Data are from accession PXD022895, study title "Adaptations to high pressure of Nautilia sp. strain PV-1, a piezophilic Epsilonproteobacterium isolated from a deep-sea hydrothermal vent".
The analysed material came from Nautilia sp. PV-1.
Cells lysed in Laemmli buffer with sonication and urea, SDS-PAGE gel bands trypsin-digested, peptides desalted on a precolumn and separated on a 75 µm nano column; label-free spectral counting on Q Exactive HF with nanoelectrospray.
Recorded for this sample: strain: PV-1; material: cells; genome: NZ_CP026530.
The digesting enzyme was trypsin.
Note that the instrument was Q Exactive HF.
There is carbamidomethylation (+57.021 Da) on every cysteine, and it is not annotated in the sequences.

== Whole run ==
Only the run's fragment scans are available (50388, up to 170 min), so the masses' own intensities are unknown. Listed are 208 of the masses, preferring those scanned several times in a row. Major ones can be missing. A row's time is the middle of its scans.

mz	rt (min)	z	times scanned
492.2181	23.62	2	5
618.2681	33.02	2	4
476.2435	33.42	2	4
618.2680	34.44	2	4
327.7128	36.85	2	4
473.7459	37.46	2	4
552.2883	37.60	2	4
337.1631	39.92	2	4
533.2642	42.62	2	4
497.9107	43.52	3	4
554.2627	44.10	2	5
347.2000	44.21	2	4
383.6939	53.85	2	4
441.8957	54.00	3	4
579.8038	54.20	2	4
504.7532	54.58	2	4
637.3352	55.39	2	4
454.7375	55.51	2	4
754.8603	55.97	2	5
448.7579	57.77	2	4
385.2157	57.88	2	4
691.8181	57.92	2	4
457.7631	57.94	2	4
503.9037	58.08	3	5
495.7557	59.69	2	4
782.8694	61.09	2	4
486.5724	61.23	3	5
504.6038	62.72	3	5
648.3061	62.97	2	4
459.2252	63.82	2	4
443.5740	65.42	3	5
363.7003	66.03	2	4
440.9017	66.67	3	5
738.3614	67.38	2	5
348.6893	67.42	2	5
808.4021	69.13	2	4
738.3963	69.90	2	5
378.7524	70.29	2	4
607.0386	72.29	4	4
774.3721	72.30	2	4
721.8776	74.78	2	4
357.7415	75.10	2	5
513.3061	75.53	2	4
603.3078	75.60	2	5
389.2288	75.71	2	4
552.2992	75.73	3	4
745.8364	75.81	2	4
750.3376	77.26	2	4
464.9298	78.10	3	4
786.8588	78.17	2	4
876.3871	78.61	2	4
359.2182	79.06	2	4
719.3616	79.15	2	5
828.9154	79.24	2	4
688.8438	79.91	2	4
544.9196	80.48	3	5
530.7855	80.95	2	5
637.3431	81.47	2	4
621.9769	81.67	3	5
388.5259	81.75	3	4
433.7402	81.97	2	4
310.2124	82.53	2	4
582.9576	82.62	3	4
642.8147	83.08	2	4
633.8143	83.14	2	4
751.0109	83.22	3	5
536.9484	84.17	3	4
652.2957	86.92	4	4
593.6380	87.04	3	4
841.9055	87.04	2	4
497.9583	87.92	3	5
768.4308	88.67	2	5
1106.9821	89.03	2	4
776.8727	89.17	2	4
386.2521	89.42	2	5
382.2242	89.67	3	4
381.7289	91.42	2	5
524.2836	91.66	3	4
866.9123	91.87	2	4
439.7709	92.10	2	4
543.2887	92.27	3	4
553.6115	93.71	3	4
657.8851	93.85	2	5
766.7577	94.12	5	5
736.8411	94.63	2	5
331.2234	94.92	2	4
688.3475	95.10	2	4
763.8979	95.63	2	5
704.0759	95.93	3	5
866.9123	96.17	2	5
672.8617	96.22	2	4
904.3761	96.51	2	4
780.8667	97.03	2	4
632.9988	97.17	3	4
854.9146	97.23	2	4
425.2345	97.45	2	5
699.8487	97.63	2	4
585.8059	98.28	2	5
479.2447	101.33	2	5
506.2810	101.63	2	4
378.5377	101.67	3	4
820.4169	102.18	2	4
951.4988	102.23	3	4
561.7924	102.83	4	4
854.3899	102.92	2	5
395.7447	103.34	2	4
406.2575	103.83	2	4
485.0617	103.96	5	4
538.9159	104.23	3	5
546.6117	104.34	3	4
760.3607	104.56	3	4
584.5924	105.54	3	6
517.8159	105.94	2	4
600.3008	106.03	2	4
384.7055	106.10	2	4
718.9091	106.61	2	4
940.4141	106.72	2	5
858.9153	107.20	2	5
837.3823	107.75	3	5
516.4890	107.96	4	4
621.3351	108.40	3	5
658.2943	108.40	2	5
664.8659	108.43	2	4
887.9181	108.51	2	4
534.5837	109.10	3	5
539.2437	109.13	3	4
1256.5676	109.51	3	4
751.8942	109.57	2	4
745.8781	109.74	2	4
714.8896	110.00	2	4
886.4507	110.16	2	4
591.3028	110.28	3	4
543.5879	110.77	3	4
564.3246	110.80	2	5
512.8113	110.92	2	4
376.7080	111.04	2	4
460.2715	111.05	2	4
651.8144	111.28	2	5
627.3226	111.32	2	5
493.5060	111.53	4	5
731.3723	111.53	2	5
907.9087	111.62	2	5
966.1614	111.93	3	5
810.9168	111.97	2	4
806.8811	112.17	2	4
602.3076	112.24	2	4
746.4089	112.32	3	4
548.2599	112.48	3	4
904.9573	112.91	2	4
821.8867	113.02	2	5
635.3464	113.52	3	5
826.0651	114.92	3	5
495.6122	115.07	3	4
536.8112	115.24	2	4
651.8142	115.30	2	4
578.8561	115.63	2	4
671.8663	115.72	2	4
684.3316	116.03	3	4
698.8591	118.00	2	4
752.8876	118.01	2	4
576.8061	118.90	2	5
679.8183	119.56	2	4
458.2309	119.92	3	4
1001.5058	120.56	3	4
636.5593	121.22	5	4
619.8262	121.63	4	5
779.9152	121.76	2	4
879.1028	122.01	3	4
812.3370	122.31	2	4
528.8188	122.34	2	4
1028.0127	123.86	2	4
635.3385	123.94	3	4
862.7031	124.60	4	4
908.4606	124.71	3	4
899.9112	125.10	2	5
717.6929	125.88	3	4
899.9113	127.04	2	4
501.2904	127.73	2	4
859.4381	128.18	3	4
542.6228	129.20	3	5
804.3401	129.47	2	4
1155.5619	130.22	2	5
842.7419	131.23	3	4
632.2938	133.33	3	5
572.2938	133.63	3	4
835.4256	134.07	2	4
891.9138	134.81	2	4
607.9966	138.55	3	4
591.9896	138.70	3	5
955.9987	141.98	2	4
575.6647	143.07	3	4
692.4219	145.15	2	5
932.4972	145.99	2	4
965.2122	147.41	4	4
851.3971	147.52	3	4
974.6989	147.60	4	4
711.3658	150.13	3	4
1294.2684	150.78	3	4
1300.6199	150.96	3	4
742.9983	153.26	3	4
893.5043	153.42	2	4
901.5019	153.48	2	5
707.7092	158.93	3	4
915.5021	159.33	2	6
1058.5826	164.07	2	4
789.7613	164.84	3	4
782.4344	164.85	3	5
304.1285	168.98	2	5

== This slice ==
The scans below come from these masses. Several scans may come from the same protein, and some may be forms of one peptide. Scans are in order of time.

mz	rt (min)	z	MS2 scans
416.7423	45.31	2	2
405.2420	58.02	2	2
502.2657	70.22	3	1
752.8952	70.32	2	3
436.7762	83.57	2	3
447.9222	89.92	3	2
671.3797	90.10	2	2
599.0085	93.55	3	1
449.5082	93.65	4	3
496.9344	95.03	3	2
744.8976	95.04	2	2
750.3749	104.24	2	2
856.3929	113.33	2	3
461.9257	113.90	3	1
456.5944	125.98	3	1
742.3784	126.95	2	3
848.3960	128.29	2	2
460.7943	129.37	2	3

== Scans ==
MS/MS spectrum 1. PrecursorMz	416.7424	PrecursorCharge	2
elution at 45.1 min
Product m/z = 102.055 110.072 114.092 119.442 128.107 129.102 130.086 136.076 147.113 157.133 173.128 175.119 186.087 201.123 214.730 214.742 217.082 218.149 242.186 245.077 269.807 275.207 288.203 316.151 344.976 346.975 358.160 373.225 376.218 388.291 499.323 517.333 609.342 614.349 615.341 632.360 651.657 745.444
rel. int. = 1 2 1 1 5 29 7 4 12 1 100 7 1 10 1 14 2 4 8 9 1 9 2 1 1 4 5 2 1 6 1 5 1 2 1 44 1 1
Assigned peaks:
147.113 → y1 +K
275.207 → y2 +K
388.291 → y3 +L
517.333 → y4 +E
632.360 → y5 +D
745.444 → y6 +I
373.225 → y6++
201.123 → b2 +SI
316.151 → b3 +D
129.102 → y1-H2O
130.086 → y1-NH3
499.323 → y4-H2O
614.349 → y5-H2O
173.128 → a2
217.082 → internal-DE-CO
242.186 → internal-LK
245.077 → internal-DE
358.160 → internal-IDE
102.055 → E immonium
Candidates, best first:
1. SIDELKK	fairly confident, 95%

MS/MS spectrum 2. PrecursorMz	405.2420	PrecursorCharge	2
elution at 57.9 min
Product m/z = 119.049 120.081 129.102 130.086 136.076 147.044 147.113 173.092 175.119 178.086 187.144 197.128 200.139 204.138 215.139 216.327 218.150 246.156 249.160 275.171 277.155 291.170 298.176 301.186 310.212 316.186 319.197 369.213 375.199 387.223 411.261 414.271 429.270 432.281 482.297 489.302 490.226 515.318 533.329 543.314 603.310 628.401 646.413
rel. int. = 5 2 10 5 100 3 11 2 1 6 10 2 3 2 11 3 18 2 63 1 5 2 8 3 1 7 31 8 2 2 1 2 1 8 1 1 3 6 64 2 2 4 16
Assigned peaks:
147.113 → y1 +K
218.150 → y2 +A
319.197 → y3 +T
432.281 → y4 +L
533.329 → y5 +T
646.413 → y6 +I
277.155 → b2 +YI
129.102 → y1-H2O
130.086 → y1-NH3
200.139 → y2-H2O
301.186 → y3-H2O
414.271 → y4-H2O
515.318 → y5-H2O
628.401 → y6-H2O
249.160 → a2
173.092 → internal-TA
187.144 → internal-IT-CO
197.128 → internal-IT-H2O
215.139 → internal-IT
298.176 → internal-TLT-H2O
316.186 → internal-TLT
387.223 → internal-TLTA
429.270 → internal-ITLT
136.076 → Y immonium
Candidates, best first:
1. YITLTAK	confident, 99%

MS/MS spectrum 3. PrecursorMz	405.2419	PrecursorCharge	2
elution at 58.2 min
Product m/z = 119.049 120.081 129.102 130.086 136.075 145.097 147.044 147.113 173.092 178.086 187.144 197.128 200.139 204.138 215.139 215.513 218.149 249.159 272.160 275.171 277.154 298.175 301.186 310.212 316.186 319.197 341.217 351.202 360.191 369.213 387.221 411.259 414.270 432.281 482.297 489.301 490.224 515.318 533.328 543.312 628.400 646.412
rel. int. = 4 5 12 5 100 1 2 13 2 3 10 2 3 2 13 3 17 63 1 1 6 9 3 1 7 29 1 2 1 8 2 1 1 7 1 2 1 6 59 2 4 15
The same precursor as scan 2 and at about the same time. Recurring here: scan 2's b2, y1, y2, y3, y4, y5 and y6.
Assigned peaks:
147.113 → y1 +K
218.149 → y2 +A
319.197 → y3 +T
432.281 → y4 +L
533.328 → y5 +T
646.412 → y6 +I
277.154 → b2 +YI
129.102 → y1-H2O
130.086 → y1-NH3
200.139 → y2-H2O
301.186 → y3-H2O
414.270 → y4-H2O
515.318 → y5-H2O
628.400 → y6-H2O
360.191 → b3-H2O
249.159 → a2
145.097 → internal-TA-CO
173.092 → internal-TA
187.144 → internal-IT-CO
197.128 → internal-IT-H2O
215.139 → internal-IT
298.175 → internal-TLT-H2O
316.186 → internal-TLT
387.221 → internal-TLTA
136.075 → Y immonium
Candidates, best first:
1. YITLTAK	confident, 99%

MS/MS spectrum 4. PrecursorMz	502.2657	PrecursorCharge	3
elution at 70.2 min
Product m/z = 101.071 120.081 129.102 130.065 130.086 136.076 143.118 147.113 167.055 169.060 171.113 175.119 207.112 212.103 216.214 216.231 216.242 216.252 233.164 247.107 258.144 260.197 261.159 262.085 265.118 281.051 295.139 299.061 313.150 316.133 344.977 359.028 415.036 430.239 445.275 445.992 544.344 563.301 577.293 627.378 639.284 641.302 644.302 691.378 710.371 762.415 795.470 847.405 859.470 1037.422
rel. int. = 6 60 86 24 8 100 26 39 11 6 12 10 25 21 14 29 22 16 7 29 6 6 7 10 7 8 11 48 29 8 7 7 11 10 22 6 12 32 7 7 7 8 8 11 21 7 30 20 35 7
Assigned peaks:
147.113 → y1 +K
445.275 → y4 +GLQ
544.344 → y5 +V
691.378 → y6 +M[+15.9949]
762.415 → y7 +A
859.470 → y8 +P
430.239 → y8++
171.113 → b2 +VA
129.102 → y1-H2O
130.086 → y1-NH3
258.144 → y2-NH3
627.378 → y6-CH4SO
795.470 → y8-CH4SO
143.118 → a2
295.139 → internal-PNT-H2O
313.150 → internal-PNT
316.133 → internal-PAM[+15.9949]
644.302 → internal-PNTYPA
101.071 → Q immonium
136.076 → Y immonium
Candidates, best first:
1. VAPNTYPAM[+15.9949]VGLQK	confident, 99%

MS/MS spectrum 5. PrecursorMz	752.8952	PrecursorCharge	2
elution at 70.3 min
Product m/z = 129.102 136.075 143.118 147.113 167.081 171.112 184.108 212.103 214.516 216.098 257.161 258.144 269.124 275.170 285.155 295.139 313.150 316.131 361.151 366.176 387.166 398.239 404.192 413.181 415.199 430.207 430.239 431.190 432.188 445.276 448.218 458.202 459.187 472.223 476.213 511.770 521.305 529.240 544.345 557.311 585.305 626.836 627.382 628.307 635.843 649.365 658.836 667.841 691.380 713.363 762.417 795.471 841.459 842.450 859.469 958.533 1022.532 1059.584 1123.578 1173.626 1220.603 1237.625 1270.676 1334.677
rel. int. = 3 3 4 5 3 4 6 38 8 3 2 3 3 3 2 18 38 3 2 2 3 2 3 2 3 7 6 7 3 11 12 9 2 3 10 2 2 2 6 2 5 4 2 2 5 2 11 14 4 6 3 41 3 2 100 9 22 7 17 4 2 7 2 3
Same neutral mass as scan 4, at another charge and at about the same time. The peaks in common include scan 4's b2, y1, y4, y5, y6, y7, y8 and y8++.
Assigned peaks:
147.113 → y1 +K
275.170 → y2 +Q
445.276 → y4 +GL
544.345 → y5 +V
691.380 → y6 +M[+15.9949]
762.417 → y7 +A
859.469 → y8 +P
430.239 → y8++
1022.532 → y9 +Y
511.770 → y9++
1123.578 → y10 +T
1237.625 → y11 +N
1334.677 → y12 +P
667.841 → y12++
171.112 → b2 +VA
129.102 → y1-H2O
257.161 → y2-H2O
258.144 → y2-NH3
627.382 → y6-CH4SO
795.471 → y8-CH4SO
842.450 → y8-NH3
398.239 → y8-CH4SO++
958.533 → y9-CH4SO
1059.584 → y10-CH4SO
1173.626 → y11-CH4SO
1220.603 → y11-NH3
1270.676 → y12-CH4SO
635.843 → y12-CH4SO++
658.836 → y12-H2O++
628.307 → b6-H2O
143.118 → a2
184.108 → internal-PN-CO
212.103 → internal-PN
216.098 → internal-NT
295.139 → internal-PNT-H2O
313.150 → internal-PNT
316.131 → internal-PAM[+15.9949]
415.199 → internal-PAM[+15.9949]V
472.223 → internal-PAM[+15.9949]VG
476.213 → internal-PNTY
585.305 → internal-PAM[+15.9949]VGL
136.075 → Y immonium
Candidates, best first:
1. VAPNTYPAM[+15.9949]VGLQK	confident, 99%

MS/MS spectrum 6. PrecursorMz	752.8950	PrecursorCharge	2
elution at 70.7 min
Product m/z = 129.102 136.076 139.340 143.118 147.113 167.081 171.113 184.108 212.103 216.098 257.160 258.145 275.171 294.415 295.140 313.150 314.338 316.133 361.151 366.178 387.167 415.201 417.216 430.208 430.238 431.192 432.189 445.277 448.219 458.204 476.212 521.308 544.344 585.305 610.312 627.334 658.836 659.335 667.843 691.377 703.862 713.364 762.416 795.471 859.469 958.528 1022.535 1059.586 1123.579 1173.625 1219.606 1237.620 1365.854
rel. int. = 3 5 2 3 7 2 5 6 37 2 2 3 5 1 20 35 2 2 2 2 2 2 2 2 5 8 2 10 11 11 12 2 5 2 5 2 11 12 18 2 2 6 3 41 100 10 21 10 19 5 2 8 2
Same neutral mass as scan 4, in a different charge state and at about the same time. Recurring here: that scan's b2, y1, y4, y5, y6, y7, y8 and y8++.
Assigned peaks:
147.113 → y1 +K
275.171 → y2 +Q
445.277 → y4 +GL
544.344 → y5 +V
691.377 → y6 +M[+15.9949]
762.416 → y7 +A
859.469 → y8 +P
430.238 → y8++
1022.535 → y9 +Y
1123.579 → y10 +T
1237.620 → y11 +N
667.843 → y12++ +P
171.113 → b2 +VA
129.102 → y1-H2O
257.160 → y2-H2O
258.145 → y2-NH3
795.471 → y8-CH4SO
958.528 → y9-CH4SO
1059.586 → y10-CH4SO
1173.625 → y11-CH4SO
1219.606 → y11-H2O
610.312 → y11-H2O++
658.836 → y12-H2O++
143.118 → a2
184.108 → internal-PN-CO
212.103 → internal-PN
216.098 → internal-NT
295.140 → internal-PNT-H2O
313.150 → internal-PNT
316.133 → internal-PAM[+15.9949]
415.201 → internal-PAM[+15.9949]V
417.216 → internal-M[+15.9949]VGL
476.212 → internal-PNTY
585.305 → internal-PAM[+15.9949]VGL
136.076 → Y immonium
659.335 → y12-H2O++ 13C
Candidates, best first:
1. VAPNTYPAM[+15.9949]VGLQK	confident, 99%

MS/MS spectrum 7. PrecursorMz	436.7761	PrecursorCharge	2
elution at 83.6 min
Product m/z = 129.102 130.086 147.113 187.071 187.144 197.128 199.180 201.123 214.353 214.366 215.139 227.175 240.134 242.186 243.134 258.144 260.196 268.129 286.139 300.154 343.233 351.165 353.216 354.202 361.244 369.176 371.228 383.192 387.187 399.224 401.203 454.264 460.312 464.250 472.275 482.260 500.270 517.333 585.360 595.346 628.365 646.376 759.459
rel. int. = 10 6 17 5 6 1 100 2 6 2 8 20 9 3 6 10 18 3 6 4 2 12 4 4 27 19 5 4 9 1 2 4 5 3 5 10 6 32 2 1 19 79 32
Assigned peaks:
147.113 → y1 +K
260.196 → y2 +L
361.244 → y3 +T
460.312 → y4 +V
517.333 → y5 +G
646.376 → y6 +E
759.459 → y7 +L
227.175 → b2 +LL
129.102 → y1-H2O
130.086 → y1-NH3
242.186 → y2-H2O
343.233 → y3-H2O
628.365 → y6-H2O
371.228 → y7-H2O++
595.346 → b6-H2O
199.180 → a2
187.071 → internal-EG
187.144 → internal-TL-CO
197.128 → internal-TL-H2O
201.123 → internal-VT
215.139 → internal-TL
240.134 → internal-GVT-H2O
243.134 → internal-LE
258.144 → internal-GVT
268.129 → internal-EGV-H2O
286.139 → internal-EGV
300.154 → internal-LEG
387.187 → internal-EGVT
399.224 → internal-LEGV
Candidates, best first:
1. LLEGVTLK	confident, 99%

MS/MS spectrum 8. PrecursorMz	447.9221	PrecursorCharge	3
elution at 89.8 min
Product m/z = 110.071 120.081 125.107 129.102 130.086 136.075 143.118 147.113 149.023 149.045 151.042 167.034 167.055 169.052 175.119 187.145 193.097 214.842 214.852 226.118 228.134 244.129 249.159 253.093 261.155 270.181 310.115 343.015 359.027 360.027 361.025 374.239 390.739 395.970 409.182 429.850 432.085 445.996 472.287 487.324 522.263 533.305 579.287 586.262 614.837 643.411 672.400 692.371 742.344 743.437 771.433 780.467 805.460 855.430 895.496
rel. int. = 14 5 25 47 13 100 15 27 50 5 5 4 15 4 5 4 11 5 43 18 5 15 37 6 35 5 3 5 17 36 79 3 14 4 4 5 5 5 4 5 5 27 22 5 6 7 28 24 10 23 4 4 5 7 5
Assigned peaks:
147.113 → y1 +K
261.155 → y2 +N
374.239 → y3 +I
487.324 → y4 +L
643.411 → y6 +GV
780.467 → y7 +H
390.739 → y7++
895.496 → y8 +D
533.305 → y10++ +GI
614.837 → y11++ +Y
855.430 → b8
129.102 → y1-H2O
130.086 → y1-NH3
244.129 → y2-NH3
249.159 → a2
270.181 → internal-GVL
310.115 → internal-DHG
409.182 → internal-DHGV
110.071 → H immonium
136.075 → Y immonium
Candidates, best first:
1. LYGIDHGVLINK	confident, 99%

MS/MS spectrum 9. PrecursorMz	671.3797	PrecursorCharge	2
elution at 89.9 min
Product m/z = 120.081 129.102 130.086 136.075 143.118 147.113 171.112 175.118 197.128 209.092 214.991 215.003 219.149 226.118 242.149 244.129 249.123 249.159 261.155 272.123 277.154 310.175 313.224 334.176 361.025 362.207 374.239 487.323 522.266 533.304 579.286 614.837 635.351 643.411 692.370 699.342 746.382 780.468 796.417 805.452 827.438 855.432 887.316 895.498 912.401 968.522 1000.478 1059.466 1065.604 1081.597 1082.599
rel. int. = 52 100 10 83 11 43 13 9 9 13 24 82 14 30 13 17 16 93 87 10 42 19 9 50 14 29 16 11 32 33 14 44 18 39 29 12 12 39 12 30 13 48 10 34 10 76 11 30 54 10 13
Same neutral mass as scan 8, at another charge and at about the same time. Recurring here: that scan's y2, y3, y4, y6, y7, y8, y10++ and y11++.
Assigned peaks:
147.113 → y1 +K
261.155 → y2 +N
374.239 → y3 +I
487.323 → y4 +L
643.411 → y6 +GV
780.468 → y7 +H
895.498 → y8 +D
1065.604 → y10 +GI
533.304 → y10++
614.837 → y11++ +Y
277.154 → b2 +LY
334.176 → b3 +G
699.342 → b6 +IDH
855.432 → b8 +GV
968.522 → b9 +L
1081.597 → b10 +I
129.102 → y1-H2O
130.086 → y1-NH3
244.129 → y2-NH3
249.159 → a2
827.438 → a8
143.118 → internal-GI-CO
171.112 → internal-GI
136.075 → Y immonium
1082.599 → b10 13C
Candidates, best first:
1. LYGIDHGVLINK	confident, 99%

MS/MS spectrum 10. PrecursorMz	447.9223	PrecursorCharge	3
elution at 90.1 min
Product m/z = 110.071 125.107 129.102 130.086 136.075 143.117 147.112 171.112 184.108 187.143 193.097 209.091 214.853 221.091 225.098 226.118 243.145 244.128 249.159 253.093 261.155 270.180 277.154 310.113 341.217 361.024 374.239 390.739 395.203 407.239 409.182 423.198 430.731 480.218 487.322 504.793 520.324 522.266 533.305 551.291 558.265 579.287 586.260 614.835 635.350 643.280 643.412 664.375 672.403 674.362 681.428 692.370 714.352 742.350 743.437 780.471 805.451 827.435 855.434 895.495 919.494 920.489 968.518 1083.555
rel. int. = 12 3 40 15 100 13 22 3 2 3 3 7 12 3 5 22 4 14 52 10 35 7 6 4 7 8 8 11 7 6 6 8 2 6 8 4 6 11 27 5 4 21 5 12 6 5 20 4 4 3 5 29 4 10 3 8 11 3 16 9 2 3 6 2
The same neutral mass as scan 9, in a different charge state and at about the same time. The peaks in common include that scan's y2, y3, y4, y6, y7, y8, y10++ and y11++.
Assigned peaks:
147.112 → y1 +K
261.155 → y2 +N
374.239 → y3 +I
487.322 → y4 +L
643.412 → y6 +GV
780.471 → y7 +H
390.739 → y7++
895.495 → y8 +D
504.793 → y9++ +I
533.305 → y10++ +G
614.835 → y11++ +Y
277.154 → b2 +LY
855.434 → b8
968.518 → b9 +L
129.102 → y1-H2O
130.086 → y1-NH3
243.145 → y2-H2O
244.128 → y2-NH3
249.159 → a2
827.435 → a8
143.117 → internal-GI-CO
171.112 → internal-GI
193.097 → internal-YG-CO
221.091 → internal-YG
225.098 → internal-DH-CO
253.093 → internal-DH
270.180 → internal-GVL
310.113 → internal-DHG
341.217 → internal-LIN
407.239 → internal-HGVL
409.182 → internal-DHGV
423.198 → internal-GIDH
110.071 → H immonium
136.075 → Y immonium
Candidates, best first:
1. LYGIDHGVLINK	confident, 99%

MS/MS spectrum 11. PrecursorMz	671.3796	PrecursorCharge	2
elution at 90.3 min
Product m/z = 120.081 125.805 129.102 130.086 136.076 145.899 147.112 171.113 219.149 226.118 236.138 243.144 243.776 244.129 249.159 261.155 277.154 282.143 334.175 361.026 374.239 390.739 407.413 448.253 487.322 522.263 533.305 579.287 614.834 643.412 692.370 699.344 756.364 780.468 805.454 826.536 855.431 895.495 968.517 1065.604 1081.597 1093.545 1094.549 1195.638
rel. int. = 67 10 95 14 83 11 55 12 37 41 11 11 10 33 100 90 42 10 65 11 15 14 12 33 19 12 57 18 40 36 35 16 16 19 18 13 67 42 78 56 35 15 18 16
The same neutral mass as scan 8, at another charge. Shared peaks include that scan's y3, y4, y6, y7, y7++, y8, y10++ and y11++.
Assigned peaks:
147.112 → y1 +K
261.155 → y2 +N
374.239 → y3 +I
487.322 → y4 +L
643.412 → y6 +GV
780.468 → y7 +H
390.739 → y7++
895.495 → y8 +D
448.253 → y8++
1065.604 → y10 +GI
533.305 → y10++
614.834 → y11++ +Y
277.154 → b2 +LY
334.175 → b3 +G
699.344 → b6 +IDH
756.364 → b7 +G
855.431 → b8 +V
968.517 → b9 +L
1081.597 → b10 +I
1195.638 → b11 +N
129.102 → y1-H2O
130.086 → y1-NH3
243.144 → y2-H2O
244.129 → y2-NH3
249.159 → a2
171.113 → internal-GI
136.076 → Y immonium
Candidates, best first:
1. LYGIDHGVLINK	confident, 99%

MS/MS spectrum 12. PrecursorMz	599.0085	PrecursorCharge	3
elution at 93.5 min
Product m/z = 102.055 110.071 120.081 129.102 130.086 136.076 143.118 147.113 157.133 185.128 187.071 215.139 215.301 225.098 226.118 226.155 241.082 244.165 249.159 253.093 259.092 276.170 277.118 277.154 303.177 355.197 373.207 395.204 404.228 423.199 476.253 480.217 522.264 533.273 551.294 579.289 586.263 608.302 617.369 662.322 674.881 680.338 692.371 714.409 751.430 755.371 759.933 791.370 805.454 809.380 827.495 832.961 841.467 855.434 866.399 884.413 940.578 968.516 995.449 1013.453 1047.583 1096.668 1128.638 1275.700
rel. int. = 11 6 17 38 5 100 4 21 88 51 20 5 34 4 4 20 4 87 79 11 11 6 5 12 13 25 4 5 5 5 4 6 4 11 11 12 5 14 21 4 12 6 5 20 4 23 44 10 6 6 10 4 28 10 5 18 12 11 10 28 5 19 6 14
Relative to scan 10, the neutral mass is about 453.26 Da heavier. Recurring here: scan 10's b2, b8, b9 and y1. Shifted by that mass, divided by the ion's charge: that scan's y2 to 714.409 (y6 here), y3 to 827.495 (y7 here), y4 to 940.578 (y8 here), y6 to 1096.668 (y10 here), y7++ to 617.369 (y11++ here).
Assigned peaks:
147.113 → y1 +K
244.165 → y2 +P
373.207 → y3 +E
714.409 → y6 +NKV
827.495 → y7 +I
940.578 → y8 +L
1096.668 → y10 +GV
617.369 → y11++ +H
674.881 → y12++ +D
759.933 → y14++ +GI
841.467 → y15++ +Y
277.154 → b2 +LY
855.434 → b8
968.516 → b9 +L
129.102 → y1-H2O
130.086 → y1-NH3
226.155 → y2-H2O
355.197 → y3-H2O
832.961 → y15-NH3++
249.159 → a2
225.098 → internal-DH-CO
253.093 → internal-DH
423.199 → internal-GIDH
102.055 → E immonium
110.071 → H immonium
136.076 → Y immonium
Candidates, best first:
1. LYGIDHGVLINKVEPK	confident, 99%

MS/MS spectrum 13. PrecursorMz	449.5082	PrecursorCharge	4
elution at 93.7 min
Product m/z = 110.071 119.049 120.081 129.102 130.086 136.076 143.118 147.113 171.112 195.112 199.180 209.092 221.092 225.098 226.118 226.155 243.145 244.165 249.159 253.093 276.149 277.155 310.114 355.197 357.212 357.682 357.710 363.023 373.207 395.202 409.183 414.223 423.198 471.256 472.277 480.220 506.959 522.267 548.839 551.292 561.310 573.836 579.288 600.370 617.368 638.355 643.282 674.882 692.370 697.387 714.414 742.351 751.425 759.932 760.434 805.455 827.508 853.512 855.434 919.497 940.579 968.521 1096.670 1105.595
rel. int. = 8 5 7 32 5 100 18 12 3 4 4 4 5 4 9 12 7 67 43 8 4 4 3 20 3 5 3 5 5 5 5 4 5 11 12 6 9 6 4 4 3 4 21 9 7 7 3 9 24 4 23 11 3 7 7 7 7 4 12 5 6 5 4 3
Same neutral mass as scan 12, in a different charge state and at about the same time. Shared peaks include that scan's y2, y3, y6, y8, y10, y11++, y12++ and y14++.
Assigned peaks:
147.113 → y1 +K
244.165 → y2 +P
373.207 → y3 +E
472.277 → y4 +V
600.370 → y5 +K
714.414 → y6 +N
357.710 → y6++
940.579 → y8 +LI
1096.670 → y10 +GV
548.839 → y10++
617.368 → y11++ +H
674.882 → y12++ +D
759.932 → y14++ +GI
506.959 → y14+++
561.310 → y15+++ +Y
277.155 → b2 +LY
855.434 → b8
968.521 → b9 +L
129.102 → y1-H2O
130.086 → y1-NH3
226.155 → y2-H2O
355.197 → y3-H2O
697.387 → y6-NH3
751.425 → y14-NH3++
249.159 → a2
143.118 → internal-GI-CO
171.112 → internal-GI
221.092 → internal-YG
225.098 → internal-DH-CO
243.145 → internal-NK
253.093 → internal-DH
310.114 → internal-DHG
357.212 → internal-KVE
409.183 → internal-DHGV
423.198 → internal-GIDH
471.256 → internal-NKVE
110.071 → H immonium
136.076 → Y immonium
760.434 → y14++ 13C
Candidates, best first:
1. LYGIDHGVLINKVEPK	confident, 99%

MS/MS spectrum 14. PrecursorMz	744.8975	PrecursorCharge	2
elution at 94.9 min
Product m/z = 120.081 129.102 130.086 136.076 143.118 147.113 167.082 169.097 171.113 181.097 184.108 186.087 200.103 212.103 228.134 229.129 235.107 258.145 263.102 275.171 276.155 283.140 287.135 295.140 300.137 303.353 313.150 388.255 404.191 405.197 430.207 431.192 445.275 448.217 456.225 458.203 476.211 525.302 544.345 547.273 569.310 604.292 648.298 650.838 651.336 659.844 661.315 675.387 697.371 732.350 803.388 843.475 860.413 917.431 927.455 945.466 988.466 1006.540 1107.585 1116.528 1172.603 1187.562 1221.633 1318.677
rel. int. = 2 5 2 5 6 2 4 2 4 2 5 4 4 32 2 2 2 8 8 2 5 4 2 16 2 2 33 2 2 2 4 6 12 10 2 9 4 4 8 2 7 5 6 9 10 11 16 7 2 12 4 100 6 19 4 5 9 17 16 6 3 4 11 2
Against scan 4, this peptide measures about 15.99 Da lighter. Recurring here: scan 4's b2, y1, y4 and y5. Shifted by that mass: scan 4's y6 to 675.387, y8 to 843.475.
Assigned peaks:
147.113 → y1 +K
275.171 → y2 +Q
388.255 → y3 +L
445.275 → y4 +G
544.345 → y5 +V
675.387 → y6 +M
843.475 → y8 +PA
1006.540 → y9 +Y
1107.585 → y10 +T
1221.633 → y11 +N
1318.677 → y12 +P
659.844 → y12++
171.113 → b2 +VA
129.102 → y1-H2O
130.086 → y1-NH3
258.145 → y2-NH3
650.838 → y12-H2O++
651.336 → y12-NH3++
143.118 → a2
169.097 → internal-AP
184.108 → internal-PN-CO
212.103 → internal-PN
283.140 → internal-APN
295.140 → internal-PNT-H2O
300.137 → internal-PAM
313.150 → internal-PNT
456.225 → internal-PAMVG
476.211 → internal-PNTY
569.310 → internal-PAMVGL
136.076 → Y immonium
Candidates, best first:
1. VAPNTYPAMVGLQK	confident, 99%

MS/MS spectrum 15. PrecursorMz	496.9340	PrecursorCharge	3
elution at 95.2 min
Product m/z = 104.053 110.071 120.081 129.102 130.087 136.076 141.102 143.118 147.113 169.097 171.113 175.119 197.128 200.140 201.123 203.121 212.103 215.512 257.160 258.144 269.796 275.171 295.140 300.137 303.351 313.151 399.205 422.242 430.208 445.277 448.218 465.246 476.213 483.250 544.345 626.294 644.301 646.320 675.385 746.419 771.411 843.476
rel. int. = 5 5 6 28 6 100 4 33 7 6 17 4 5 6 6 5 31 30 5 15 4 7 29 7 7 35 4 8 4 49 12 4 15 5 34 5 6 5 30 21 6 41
Same neutral mass as scan 14, in a different charge state and at about the same time. Shared peaks include that scan's b2, y1, y2, y4, y5, y6 and y8.
Assigned peaks:
147.113 → y1 +K
275.171 → y2 +Q
445.277 → y4 +GL
544.345 → y5 +V
675.385 → y6 +M
746.419 → y7 +A
843.476 → y8 +P
422.242 → y8++
171.113 → b2 +VA
646.320 → b6
129.102 → y1-H2O
130.087 → y1-NH3
257.160 → y2-H2O
258.144 → y2-NH3
465.246 → b5-H2O
143.118 → a2
141.102 → internal-AP-CO
169.097 → internal-AP
212.103 → internal-PN
295.140 → internal-PNT-H2O
300.137 → internal-PAM
313.151 → internal-PNT
399.205 → internal-PAMV
476.213 → internal-PNTY
644.301 → internal-PNTYPA
104.053 → M immonium
136.076 → Y immonium
Candidates, best first:
1. VAPNTYPAMVGLQK	confident, 99%

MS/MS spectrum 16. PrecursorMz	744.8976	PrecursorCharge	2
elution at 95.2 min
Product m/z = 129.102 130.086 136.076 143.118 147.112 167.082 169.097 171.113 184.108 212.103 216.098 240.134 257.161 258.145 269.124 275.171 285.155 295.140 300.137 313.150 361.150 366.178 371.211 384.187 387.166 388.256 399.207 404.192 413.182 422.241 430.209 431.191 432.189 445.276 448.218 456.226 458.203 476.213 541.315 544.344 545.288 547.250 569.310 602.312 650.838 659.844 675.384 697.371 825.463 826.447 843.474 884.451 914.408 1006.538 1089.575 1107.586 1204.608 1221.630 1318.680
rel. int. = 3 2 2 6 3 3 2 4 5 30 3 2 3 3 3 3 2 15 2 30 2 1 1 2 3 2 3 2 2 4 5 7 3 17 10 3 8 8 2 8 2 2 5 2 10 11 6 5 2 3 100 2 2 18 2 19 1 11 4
The same precursor as scan 14 and at about the same time. The peaks in common include scan 14's y5, y6, y8, y9, y10, y11, y12 and y12++.
Assigned peaks:
147.112 → y1 +K
275.171 → y2 +Q
388.256 → y3 +L
445.276 → y4 +G
544.344 → y5 +V
675.384 → y6 +M
843.474 → y8 +PA
422.241 → y8++
1006.538 → y9 +Y
1107.586 → y10 +T
1221.630 → y11 +N
1318.680 → y12 +P
659.844 → y12++
171.113 → b2 +VA
129.102 → y1-H2O
130.086 → y1-NH3
257.161 → y2-H2O
258.145 → y2-NH3
826.447 → y8-NH3
1089.575 → y10-H2O
545.288 → y10-H2O++
1204.608 → y11-NH3
602.312 → y11-H2O++
650.838 → y12-H2O++
143.118 → a2
169.097 → internal-AP
184.108 → internal-PN-CO
212.103 → internal-PN
216.098 → internal-NT
295.140 → internal-PNT-H2O
300.137 → internal-PAM
313.150 → internal-PNT
384.187 → internal-APNT
399.207 → internal-PAMV
456.226 → internal-PAMVG
476.213 → internal-PNTY
569.310 → internal-PAMVGL
136.076 → Y immonium
Candidates, best first:
1. VAPNTYPAMVGLQK	confident, 99%

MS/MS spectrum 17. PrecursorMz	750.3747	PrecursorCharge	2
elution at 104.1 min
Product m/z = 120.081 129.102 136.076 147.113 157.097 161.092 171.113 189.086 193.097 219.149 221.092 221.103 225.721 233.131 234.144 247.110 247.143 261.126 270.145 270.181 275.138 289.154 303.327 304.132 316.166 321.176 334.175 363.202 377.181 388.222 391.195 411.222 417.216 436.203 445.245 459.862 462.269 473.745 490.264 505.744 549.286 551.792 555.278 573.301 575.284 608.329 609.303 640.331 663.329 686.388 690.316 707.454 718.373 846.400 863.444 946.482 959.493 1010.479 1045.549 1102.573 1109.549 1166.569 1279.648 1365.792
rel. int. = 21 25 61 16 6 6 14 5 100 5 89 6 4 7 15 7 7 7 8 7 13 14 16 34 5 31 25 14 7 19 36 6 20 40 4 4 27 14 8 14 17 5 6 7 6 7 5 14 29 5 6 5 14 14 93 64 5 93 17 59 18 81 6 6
Assigned peaks:
147.113 → y1 +K
234.144 → y2 +S
321.176 → y3 +S
436.203 → y4 +D
549.286 → y5 +I
663.329 → y6 +N
863.444 → y8 +IS
1010.479 → y9 +M[+15.9949]
505.744 → y9++
1109.549 → y10 +V
555.278 → y10++
1166.569 → y11 +G
1279.648 → y12 +L
640.331 → y12++
221.092 → b2 +GY
334.175 → b3 +L
391.195 → b4 +G
490.264 → b5 +V
129.102 → y1-H2O
946.482 → y9-CH4SO
473.745 → y9-CH4SO++
1045.549 → y10-CH4SO
1102.573 → y11-CH4SO
608.329 → y12-CH4SO++
316.166 → b3-H2O
573.301 → b6-CH4SO
686.388 → b7-CH4SO
193.097 → a2
363.202 → a4
462.269 → a5
718.373 → precursor-CH4SO++
157.097 → internal-GV
171.113 → internal-LG
233.131 → internal-M[+15.9949]I-CO
247.110 → internal-VM[+15.9949]
261.126 → internal-M[+15.9949]I
270.181 → internal-LGV
304.132 → internal-GVM[+15.9949]
417.216 → internal-LGVM[+15.9949]
136.076 → Y immonium
Candidates, best first:
1. GYLGVM[+15.9949]ISNIDSSK	confident, 99%

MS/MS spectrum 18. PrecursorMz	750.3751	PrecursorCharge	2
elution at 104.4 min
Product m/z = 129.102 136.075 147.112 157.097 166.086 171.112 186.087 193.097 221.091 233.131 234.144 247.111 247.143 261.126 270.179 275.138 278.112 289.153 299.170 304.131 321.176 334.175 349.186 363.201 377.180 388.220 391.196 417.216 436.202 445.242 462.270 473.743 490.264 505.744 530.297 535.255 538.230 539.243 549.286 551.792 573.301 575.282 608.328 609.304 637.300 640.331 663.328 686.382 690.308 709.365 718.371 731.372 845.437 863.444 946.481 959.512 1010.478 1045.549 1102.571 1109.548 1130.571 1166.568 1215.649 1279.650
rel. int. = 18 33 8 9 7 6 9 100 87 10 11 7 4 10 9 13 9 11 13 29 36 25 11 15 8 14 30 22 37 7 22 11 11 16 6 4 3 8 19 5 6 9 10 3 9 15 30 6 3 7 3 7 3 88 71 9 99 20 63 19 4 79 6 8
The same precursor as scan 17 and at about the same time. Recurring here: that scan's y6, y8, y9, y9++, y10, y11, y12 and y12++.
Assigned peaks:
147.112 → y1 +K
234.144 → y2 +S
321.176 → y3 +S
436.202 → y4 +D
549.286 → y5 +I
663.328 → y6 +N
863.444 → y8 +IS
1010.478 → y9 +M[+15.9949]
505.744 → y9++
1109.548 → y10 +V
1166.568 → y11 +G
1279.650 → y12 +L
640.331 → y12++
221.091 → b2 +GY
334.175 → b3 +L
391.196 → b4 +G
490.264 → b5 +V
637.300 → b6 +M[+15.9949]
129.102 → y1-H2O
845.437 → y8-H2O
946.481 → y9-CH4SO
473.743 → y9-CH4SO++
1045.549 → y10-CH4SO
1102.571 → y11-CH4SO
1215.649 → y12-CH4SO
608.328 → y12-CH4SO++
573.301 → b6-CH4SO
686.382 → b7-CH4SO
193.097 → a2
363.201 → a4
462.270 → a5
609.304 → a6
718.371 → precursor-CH4SO++
157.097 → internal-GV
171.112 → internal-LG
233.131 → internal-M[+15.9949]I-CO
247.111 → internal-VM[+15.9949]
261.126 → internal-M[+15.9949]I
270.179 → internal-LGV
304.131 → internal-GVM[+15.9949]
417.216 → internal-LGVM[+15.9949]
136.075 → Y immonium
Candidates, best first:
1. GYLGVM[+15.9949]ISNIDSSK	confident, 99%

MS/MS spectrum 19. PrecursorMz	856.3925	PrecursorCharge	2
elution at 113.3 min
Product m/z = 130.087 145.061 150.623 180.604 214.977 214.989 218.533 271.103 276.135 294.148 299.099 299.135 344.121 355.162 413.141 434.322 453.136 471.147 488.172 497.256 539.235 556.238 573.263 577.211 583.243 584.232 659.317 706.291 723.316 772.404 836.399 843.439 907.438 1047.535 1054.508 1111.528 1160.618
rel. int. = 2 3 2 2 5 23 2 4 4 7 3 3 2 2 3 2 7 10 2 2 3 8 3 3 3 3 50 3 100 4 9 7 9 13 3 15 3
Assigned peaks:
294.148 → y2 +M[+15.9949]K
539.235 → y4 +NM
723.316 → y6 +PS
836.399 → y7 +I
907.438 → y8 +A
1054.508 → y9 +F
1111.528 → y10 +G
145.061 → b2 +SG
488.172 → b6
130.087 → y1-NH3
659.317 → y6-CH4SO
706.291 → y6-NH3
772.404 → y7-CH4SO
843.439 → y8-CH4SO
1047.535 → y10-CH4SO
1160.618 → y11-CH4SO
299.099 → b4-NH3
413.141 → b5-H2O
471.147 → b6-NH3
583.243 → b7-H2O
584.232 → b7-NH3
276.135 → internal-GFA
299.135 → internal-PSN
344.121 → internal-GGNN[+0.9840]
577.211 → internal-PSNMM[+15.9949]
Candidates, best first:
1. SGGNN[+0.9840]GIGFAIPSNMM[+15.9949]K	tentative, 45%
2. SGGN[+0.9840]NGIGFAIPSNMM[+15.9949]K	tentative, 45%

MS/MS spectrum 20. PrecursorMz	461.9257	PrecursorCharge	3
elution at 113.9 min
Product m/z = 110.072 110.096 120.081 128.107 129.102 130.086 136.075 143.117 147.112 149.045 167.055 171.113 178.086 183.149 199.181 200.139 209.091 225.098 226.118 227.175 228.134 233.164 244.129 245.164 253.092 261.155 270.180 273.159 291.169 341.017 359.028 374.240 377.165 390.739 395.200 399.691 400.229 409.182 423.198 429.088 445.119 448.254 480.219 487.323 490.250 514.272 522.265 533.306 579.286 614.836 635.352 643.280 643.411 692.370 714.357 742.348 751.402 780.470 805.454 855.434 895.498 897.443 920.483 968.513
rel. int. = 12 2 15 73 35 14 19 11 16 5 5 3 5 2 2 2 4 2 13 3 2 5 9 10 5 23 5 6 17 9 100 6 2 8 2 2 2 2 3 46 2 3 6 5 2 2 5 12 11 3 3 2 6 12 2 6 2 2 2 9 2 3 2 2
Relative to scan 10, the neutral mass is about 42.01 Da heavier. Shared peaks include that scan's y3, y4, y6, y7, y7++, y8, y10++ and y11++. Moved by the same mass: that scan's b8 to 897.443.
Assigned peaks:
147.112 → y1 +K
261.155 → y2 +N
374.240 → y3 +I
487.323 → y4 +L
643.411 → y6 +GV
780.470 → y7 +H
390.739 → y7++
895.498 → y8 +D
448.254 → y8++
533.306 → y10++ +GI
614.836 → y11++ +Y
399.691 → b7++
897.443 → b8 +V
129.102 → y1-H2O
130.086 → y1-NH3
244.129 → y2-NH3
128.107 → a1
291.169 → a2
270.180 → internal-GVL
409.182 → internal-DHGV
423.198 → internal-GIDH
110.072 → H immonium
136.075 → Y immonium
Candidates, best first:
1. [+42.0106]-LYGIDHGVLINK	fairly confident, 90%

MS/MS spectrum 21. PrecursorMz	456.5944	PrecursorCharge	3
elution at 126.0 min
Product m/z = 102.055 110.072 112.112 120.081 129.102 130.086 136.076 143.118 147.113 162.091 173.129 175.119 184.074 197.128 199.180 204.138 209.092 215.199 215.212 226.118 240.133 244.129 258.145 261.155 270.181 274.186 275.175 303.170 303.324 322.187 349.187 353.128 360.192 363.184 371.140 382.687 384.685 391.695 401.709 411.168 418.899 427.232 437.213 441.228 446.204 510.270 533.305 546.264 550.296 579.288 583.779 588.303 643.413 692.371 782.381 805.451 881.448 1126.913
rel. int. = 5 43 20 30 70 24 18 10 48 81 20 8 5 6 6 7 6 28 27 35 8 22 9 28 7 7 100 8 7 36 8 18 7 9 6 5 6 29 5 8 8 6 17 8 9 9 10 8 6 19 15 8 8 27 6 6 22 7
Relative to scan 10, the neutral mass is about 26.02 Da heavier. Shared peaks include scan 10's y1, y2, y6 and y10++. Moved by the same mass: scan 10's b2 to 303.170, b8 to 881.448.
Assigned peaks:
147.113 → y1 +K
261.155 → y2 +N
643.413 → y6
533.305 → y10++
303.170 → b2 +[+26.0157]-LY
360.192 → b3 +G
588.303 → b5 +ID
363.184 → b6++ +H
782.381 → b7 +G
391.695 → b7++
881.448 → b8 +V
441.228 → b8++
129.102 → y1-H2O
130.086 → y1-NH3
244.129 → y2-NH3
382.687 → b7-H2O++
112.112 → a1
275.175 → a2
270.181 → internal-GVL
110.072 → H immonium
136.076 → Y immonium
Candidates, best first:
1. [+26.0157]-LYGIDHGVLINK	fairly confident, 85%

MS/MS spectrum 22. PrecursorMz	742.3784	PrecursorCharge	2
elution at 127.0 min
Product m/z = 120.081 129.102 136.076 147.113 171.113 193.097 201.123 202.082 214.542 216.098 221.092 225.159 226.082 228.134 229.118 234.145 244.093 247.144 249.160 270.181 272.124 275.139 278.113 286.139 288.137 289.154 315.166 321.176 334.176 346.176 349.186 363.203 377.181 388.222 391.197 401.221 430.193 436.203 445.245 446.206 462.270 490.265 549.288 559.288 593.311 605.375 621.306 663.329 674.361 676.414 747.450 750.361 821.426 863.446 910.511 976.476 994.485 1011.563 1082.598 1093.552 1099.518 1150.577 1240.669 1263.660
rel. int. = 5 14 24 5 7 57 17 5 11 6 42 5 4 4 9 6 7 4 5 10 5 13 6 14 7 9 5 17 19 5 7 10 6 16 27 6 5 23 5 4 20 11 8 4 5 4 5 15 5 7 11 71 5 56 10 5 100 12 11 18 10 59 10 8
Compared with scan 17, this peptide measures about 15.99 Da lighter. Shared peaks include that scan's b5, y1, y2, y3, y4, y5, y6 and y8. Moved by the same mass: that scan's y9 to 994.485, y10 to 1093.552, y11 to 1150.577, y12 to 1263.660.
Assigned peaks:
147.113 → y1 +K
234.145 → y2 +S
321.176 → y3 +S
436.203 → y4 +D
549.288 → y5 +I
663.329 → y6 +N
750.361 → y7 +S
863.446 → y8 +I
994.485 → y9 +M
1093.552 → y10 +V
1150.577 → y11 +G
1263.660 → y12 +L
221.092 → b2 +GY
334.176 → b3 +L
391.197 → b4 +G
490.265 → b5 +V
621.306 → b6 +M
821.426 → b8 +IS
129.102 → y1-H2O
976.476 → y9-H2O
193.097 → a2
363.203 → a4
462.270 → a5
593.311 → a6
171.113 → internal-LG
201.123 → internal-IS
202.082 → internal-SN
228.134 → internal-NI
229.118 → internal-ID
270.181 → internal-LGV
288.137 → internal-GVM
315.166 → internal-ISN
401.221 → internal-LGVM
430.193 → internal-SNID
446.206 → internal-MISN
136.076 → Y immonium
Candidates, best first:
1. GYLGVMISNIDSSK	confident, 99%

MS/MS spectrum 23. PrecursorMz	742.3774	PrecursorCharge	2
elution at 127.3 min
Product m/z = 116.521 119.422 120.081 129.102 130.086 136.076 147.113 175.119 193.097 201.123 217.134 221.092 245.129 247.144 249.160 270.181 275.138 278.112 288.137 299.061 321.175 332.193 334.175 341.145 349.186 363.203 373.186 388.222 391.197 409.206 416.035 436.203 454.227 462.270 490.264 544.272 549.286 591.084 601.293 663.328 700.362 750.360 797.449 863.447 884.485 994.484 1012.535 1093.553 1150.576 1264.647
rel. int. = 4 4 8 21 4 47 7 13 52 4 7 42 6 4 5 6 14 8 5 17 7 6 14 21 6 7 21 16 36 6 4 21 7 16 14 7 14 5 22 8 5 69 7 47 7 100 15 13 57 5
Same precursor as scan 22 and at about the same time. The peaks in common include scan 22's y4, y5, y6, y7, y8, y9, y10 and y11.
Assigned peaks:
147.113 → y1 +K
321.175 → y3 +SS
436.203 → y4 +D
549.286 → y5 +I
663.328 → y6 +N
750.360 → y7 +S
863.447 → y8 +I
994.484 → y9 +M
1093.553 → y10 +V
1150.576 → y11 +G
221.092 → b2 +GY
334.175 → b3 +L
391.197 → b4 +G
490.264 → b5 +V
129.102 → y1-H2O
130.086 → y1-NH3
373.186 → b4-H2O
193.097 → a2
363.203 → a4
462.270 → a5
201.123 → internal-IS
270.181 → internal-LGV
288.137 → internal-GVM
136.076 → Y immonium
Candidates, best first:
1. GYLGVMISNIDSSK	confident, 99%

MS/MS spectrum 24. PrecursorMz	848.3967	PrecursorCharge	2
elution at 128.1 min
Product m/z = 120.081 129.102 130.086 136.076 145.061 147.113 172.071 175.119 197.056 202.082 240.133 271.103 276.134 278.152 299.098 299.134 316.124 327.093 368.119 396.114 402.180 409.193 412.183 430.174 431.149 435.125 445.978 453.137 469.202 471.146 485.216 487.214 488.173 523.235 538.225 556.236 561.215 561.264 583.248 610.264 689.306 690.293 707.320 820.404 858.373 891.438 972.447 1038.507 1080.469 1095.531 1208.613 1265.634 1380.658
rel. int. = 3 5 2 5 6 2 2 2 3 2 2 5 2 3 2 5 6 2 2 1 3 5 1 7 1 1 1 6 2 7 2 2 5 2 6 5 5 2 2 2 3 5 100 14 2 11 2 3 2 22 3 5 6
Assigned peaks:
147.113 → y1 +K
278.152 → y2 +M
409.193 → y3 +M
523.235 → y4 +N
610.264 → y5 +S
707.320 → y6 +P
820.404 → y7 +I
891.438 → y8 +A
1038.507 → y9 +F
1095.531 → y10 +G
1208.613 → y11 +I
1265.634 → y12 +G
1380.658 → y13 +N[+0.9840]
145.061 → b2 +SG
202.082 → b3 +G
316.124 → b4 +N
431.149 → b5 +N[+0.9840]
488.173 → b6 +G
129.102 → y1-H2O
130.086 → y1-NH3
689.306 → y6-H2O
690.293 → y6-NH3
299.098 → b4-NH3
471.146 → b6-NH3
583.248 → b7-H2O
858.373 → b10-H2O
972.447 → b11-NH3
172.071 → internal-GN
276.134 → internal-GFA
299.134 → internal-PSN
430.174 → internal-PSNM
561.215 → internal-PSNMM
120.081 → F immonium
Candidates, best first:
1. SGGNN[+0.9840]GIGFAIPSNMMK	confident, 99%

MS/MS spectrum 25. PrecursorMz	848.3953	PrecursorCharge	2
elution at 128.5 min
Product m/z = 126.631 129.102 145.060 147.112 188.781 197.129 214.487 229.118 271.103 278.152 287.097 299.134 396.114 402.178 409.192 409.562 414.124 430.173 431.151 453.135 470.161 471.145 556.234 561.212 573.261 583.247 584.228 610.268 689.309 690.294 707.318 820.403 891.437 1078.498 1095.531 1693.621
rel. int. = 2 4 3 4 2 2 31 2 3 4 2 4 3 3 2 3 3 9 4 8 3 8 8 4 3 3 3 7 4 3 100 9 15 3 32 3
Same precursor as scan 24 and at about the same time. Recurring here: scan 24's y1, y2, y3, y5, y6, y7, y8 and y10.
Assigned peaks:
147.112 → y1 +K
278.152 → y2 +M
409.192 → y3 +M
610.268 → y5 +SN
707.318 → y6 +P
820.403 → y7 +I
891.437 → y8 +A
1095.531 → y10 +GF
145.060 → b2 +SG
431.151 → b5 +GNN[+0.9840]
129.102 → y1-H2O
689.309 → y6-H2O
690.294 → y6-NH3
1078.498 → y10-NH3
414.124 → b5-NH3
470.161 → b6-H2O
471.145 → b6-NH3
583.247 → b7-H2O
584.228 → b7-NH3
287.097 → internal-GNN[+0.9840]
299.134 → internal-PSN
430.173 → internal-PSNM
561.212 → internal-PSNMM
Candidates, best first:
1. SGGNN[+0.9840]GIGFAIPSNMMK	leaning, 70%
2. SGGN[+0.9840]NGIGFAIPSNMMK	doubtful, 20%

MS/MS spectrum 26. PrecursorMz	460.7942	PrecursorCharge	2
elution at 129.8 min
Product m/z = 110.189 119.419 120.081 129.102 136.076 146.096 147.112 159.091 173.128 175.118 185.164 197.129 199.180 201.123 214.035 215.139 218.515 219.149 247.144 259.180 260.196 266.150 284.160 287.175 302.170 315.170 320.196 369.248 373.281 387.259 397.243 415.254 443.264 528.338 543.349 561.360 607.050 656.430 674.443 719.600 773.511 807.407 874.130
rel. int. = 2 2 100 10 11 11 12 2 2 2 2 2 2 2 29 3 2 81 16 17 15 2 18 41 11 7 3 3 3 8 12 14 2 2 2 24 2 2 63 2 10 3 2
Assigned peaks:
147.112 → y1 +K
260.196 → y2 +I
373.281 → y3 +L
561.360 → y5 +TS
674.443 → y6 +I
773.511 → y7 +V
387.259 → y7++
247.144 → b2 +FV
129.102 → y1-H2O
543.349 → y5-H2O
656.430 → y6-H2O
443.264 → b4-H2O
219.149 → a2
173.128 → internal-SL-CO
197.129 → internal-IT-H2O
201.123 → internal-SL
215.139 → internal-IT
284.160 → internal-ITS-H2O
302.170 → internal-ITS
415.254 → internal-ITSL
120.081 → F immonium
Candidates, best first:
1. FVITSLIK	fairly confident, 95%

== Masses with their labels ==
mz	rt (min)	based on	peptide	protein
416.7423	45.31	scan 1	SIDELKK	Serine protease (B9L778)
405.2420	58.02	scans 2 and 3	YITLTAK	Serine protease (B9L778)
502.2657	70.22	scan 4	VAPNTYPAM[+15.9949]VGLQK	Serine protease (B9L778)
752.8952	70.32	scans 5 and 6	VAPNTYPAM[+15.9949]VGLQK	Serine protease (B9L778)
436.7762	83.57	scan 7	LLEGVTLK	Serine protease (B9L778)
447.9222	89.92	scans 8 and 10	LYGIDHGVLINK	Serine protease (B9L778)
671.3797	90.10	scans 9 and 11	LYGIDHGVLINK	Serine protease (B9L778)
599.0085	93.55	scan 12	LYGIDHGVLINKVEPK	Serine protease (B9L778)
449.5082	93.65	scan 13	LYGIDHGVLINKVEPK	Serine protease (B9L778)
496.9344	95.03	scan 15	VAPNTYPAMVGLQK	Serine protease (B9L778)
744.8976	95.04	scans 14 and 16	VAPNTYPAMVGLQK	Serine protease (B9L778)
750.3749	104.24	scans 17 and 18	GYLGVM[+15.9949]ISNIDSSK	Serine protease (B9L778)
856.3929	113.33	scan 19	SGGNN[+0.9840]GIGFAIPSNMM[+15.9949]K (uncertain)	Serine protease (B9L778)
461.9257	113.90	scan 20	[+42.0106]-LYGIDHGVLINK	Serine protease (B9L778)
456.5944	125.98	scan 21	[+26.0157]-LYGIDHGVLINK	Serine protease (B9L778)
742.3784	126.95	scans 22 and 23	GYLGVMISNIDSSK	Serine protease (B9L778)
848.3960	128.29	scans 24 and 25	SGGNN[+0.9840]GIGFAIPSNMMK	Serine protease (B9L778)
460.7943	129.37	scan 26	FVITSLIK	Serine protease (B9L778)

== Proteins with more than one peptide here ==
- Scans 1, 2, 3, 4, 5, 6, 7, 8, 9, 10, 11, 12, 13, 14, 15, 16, 17, 18, 19, 20, 21, 22, 23, 24, 25 and 26: 9 peptides of Serine protease (NAMH_0044, B9L778, Nautilia profundicola). These scans cover residues 244-268, 275-288, 291-306, 357-363, 379-386, 397-410 and 430-436 of its 461 residues.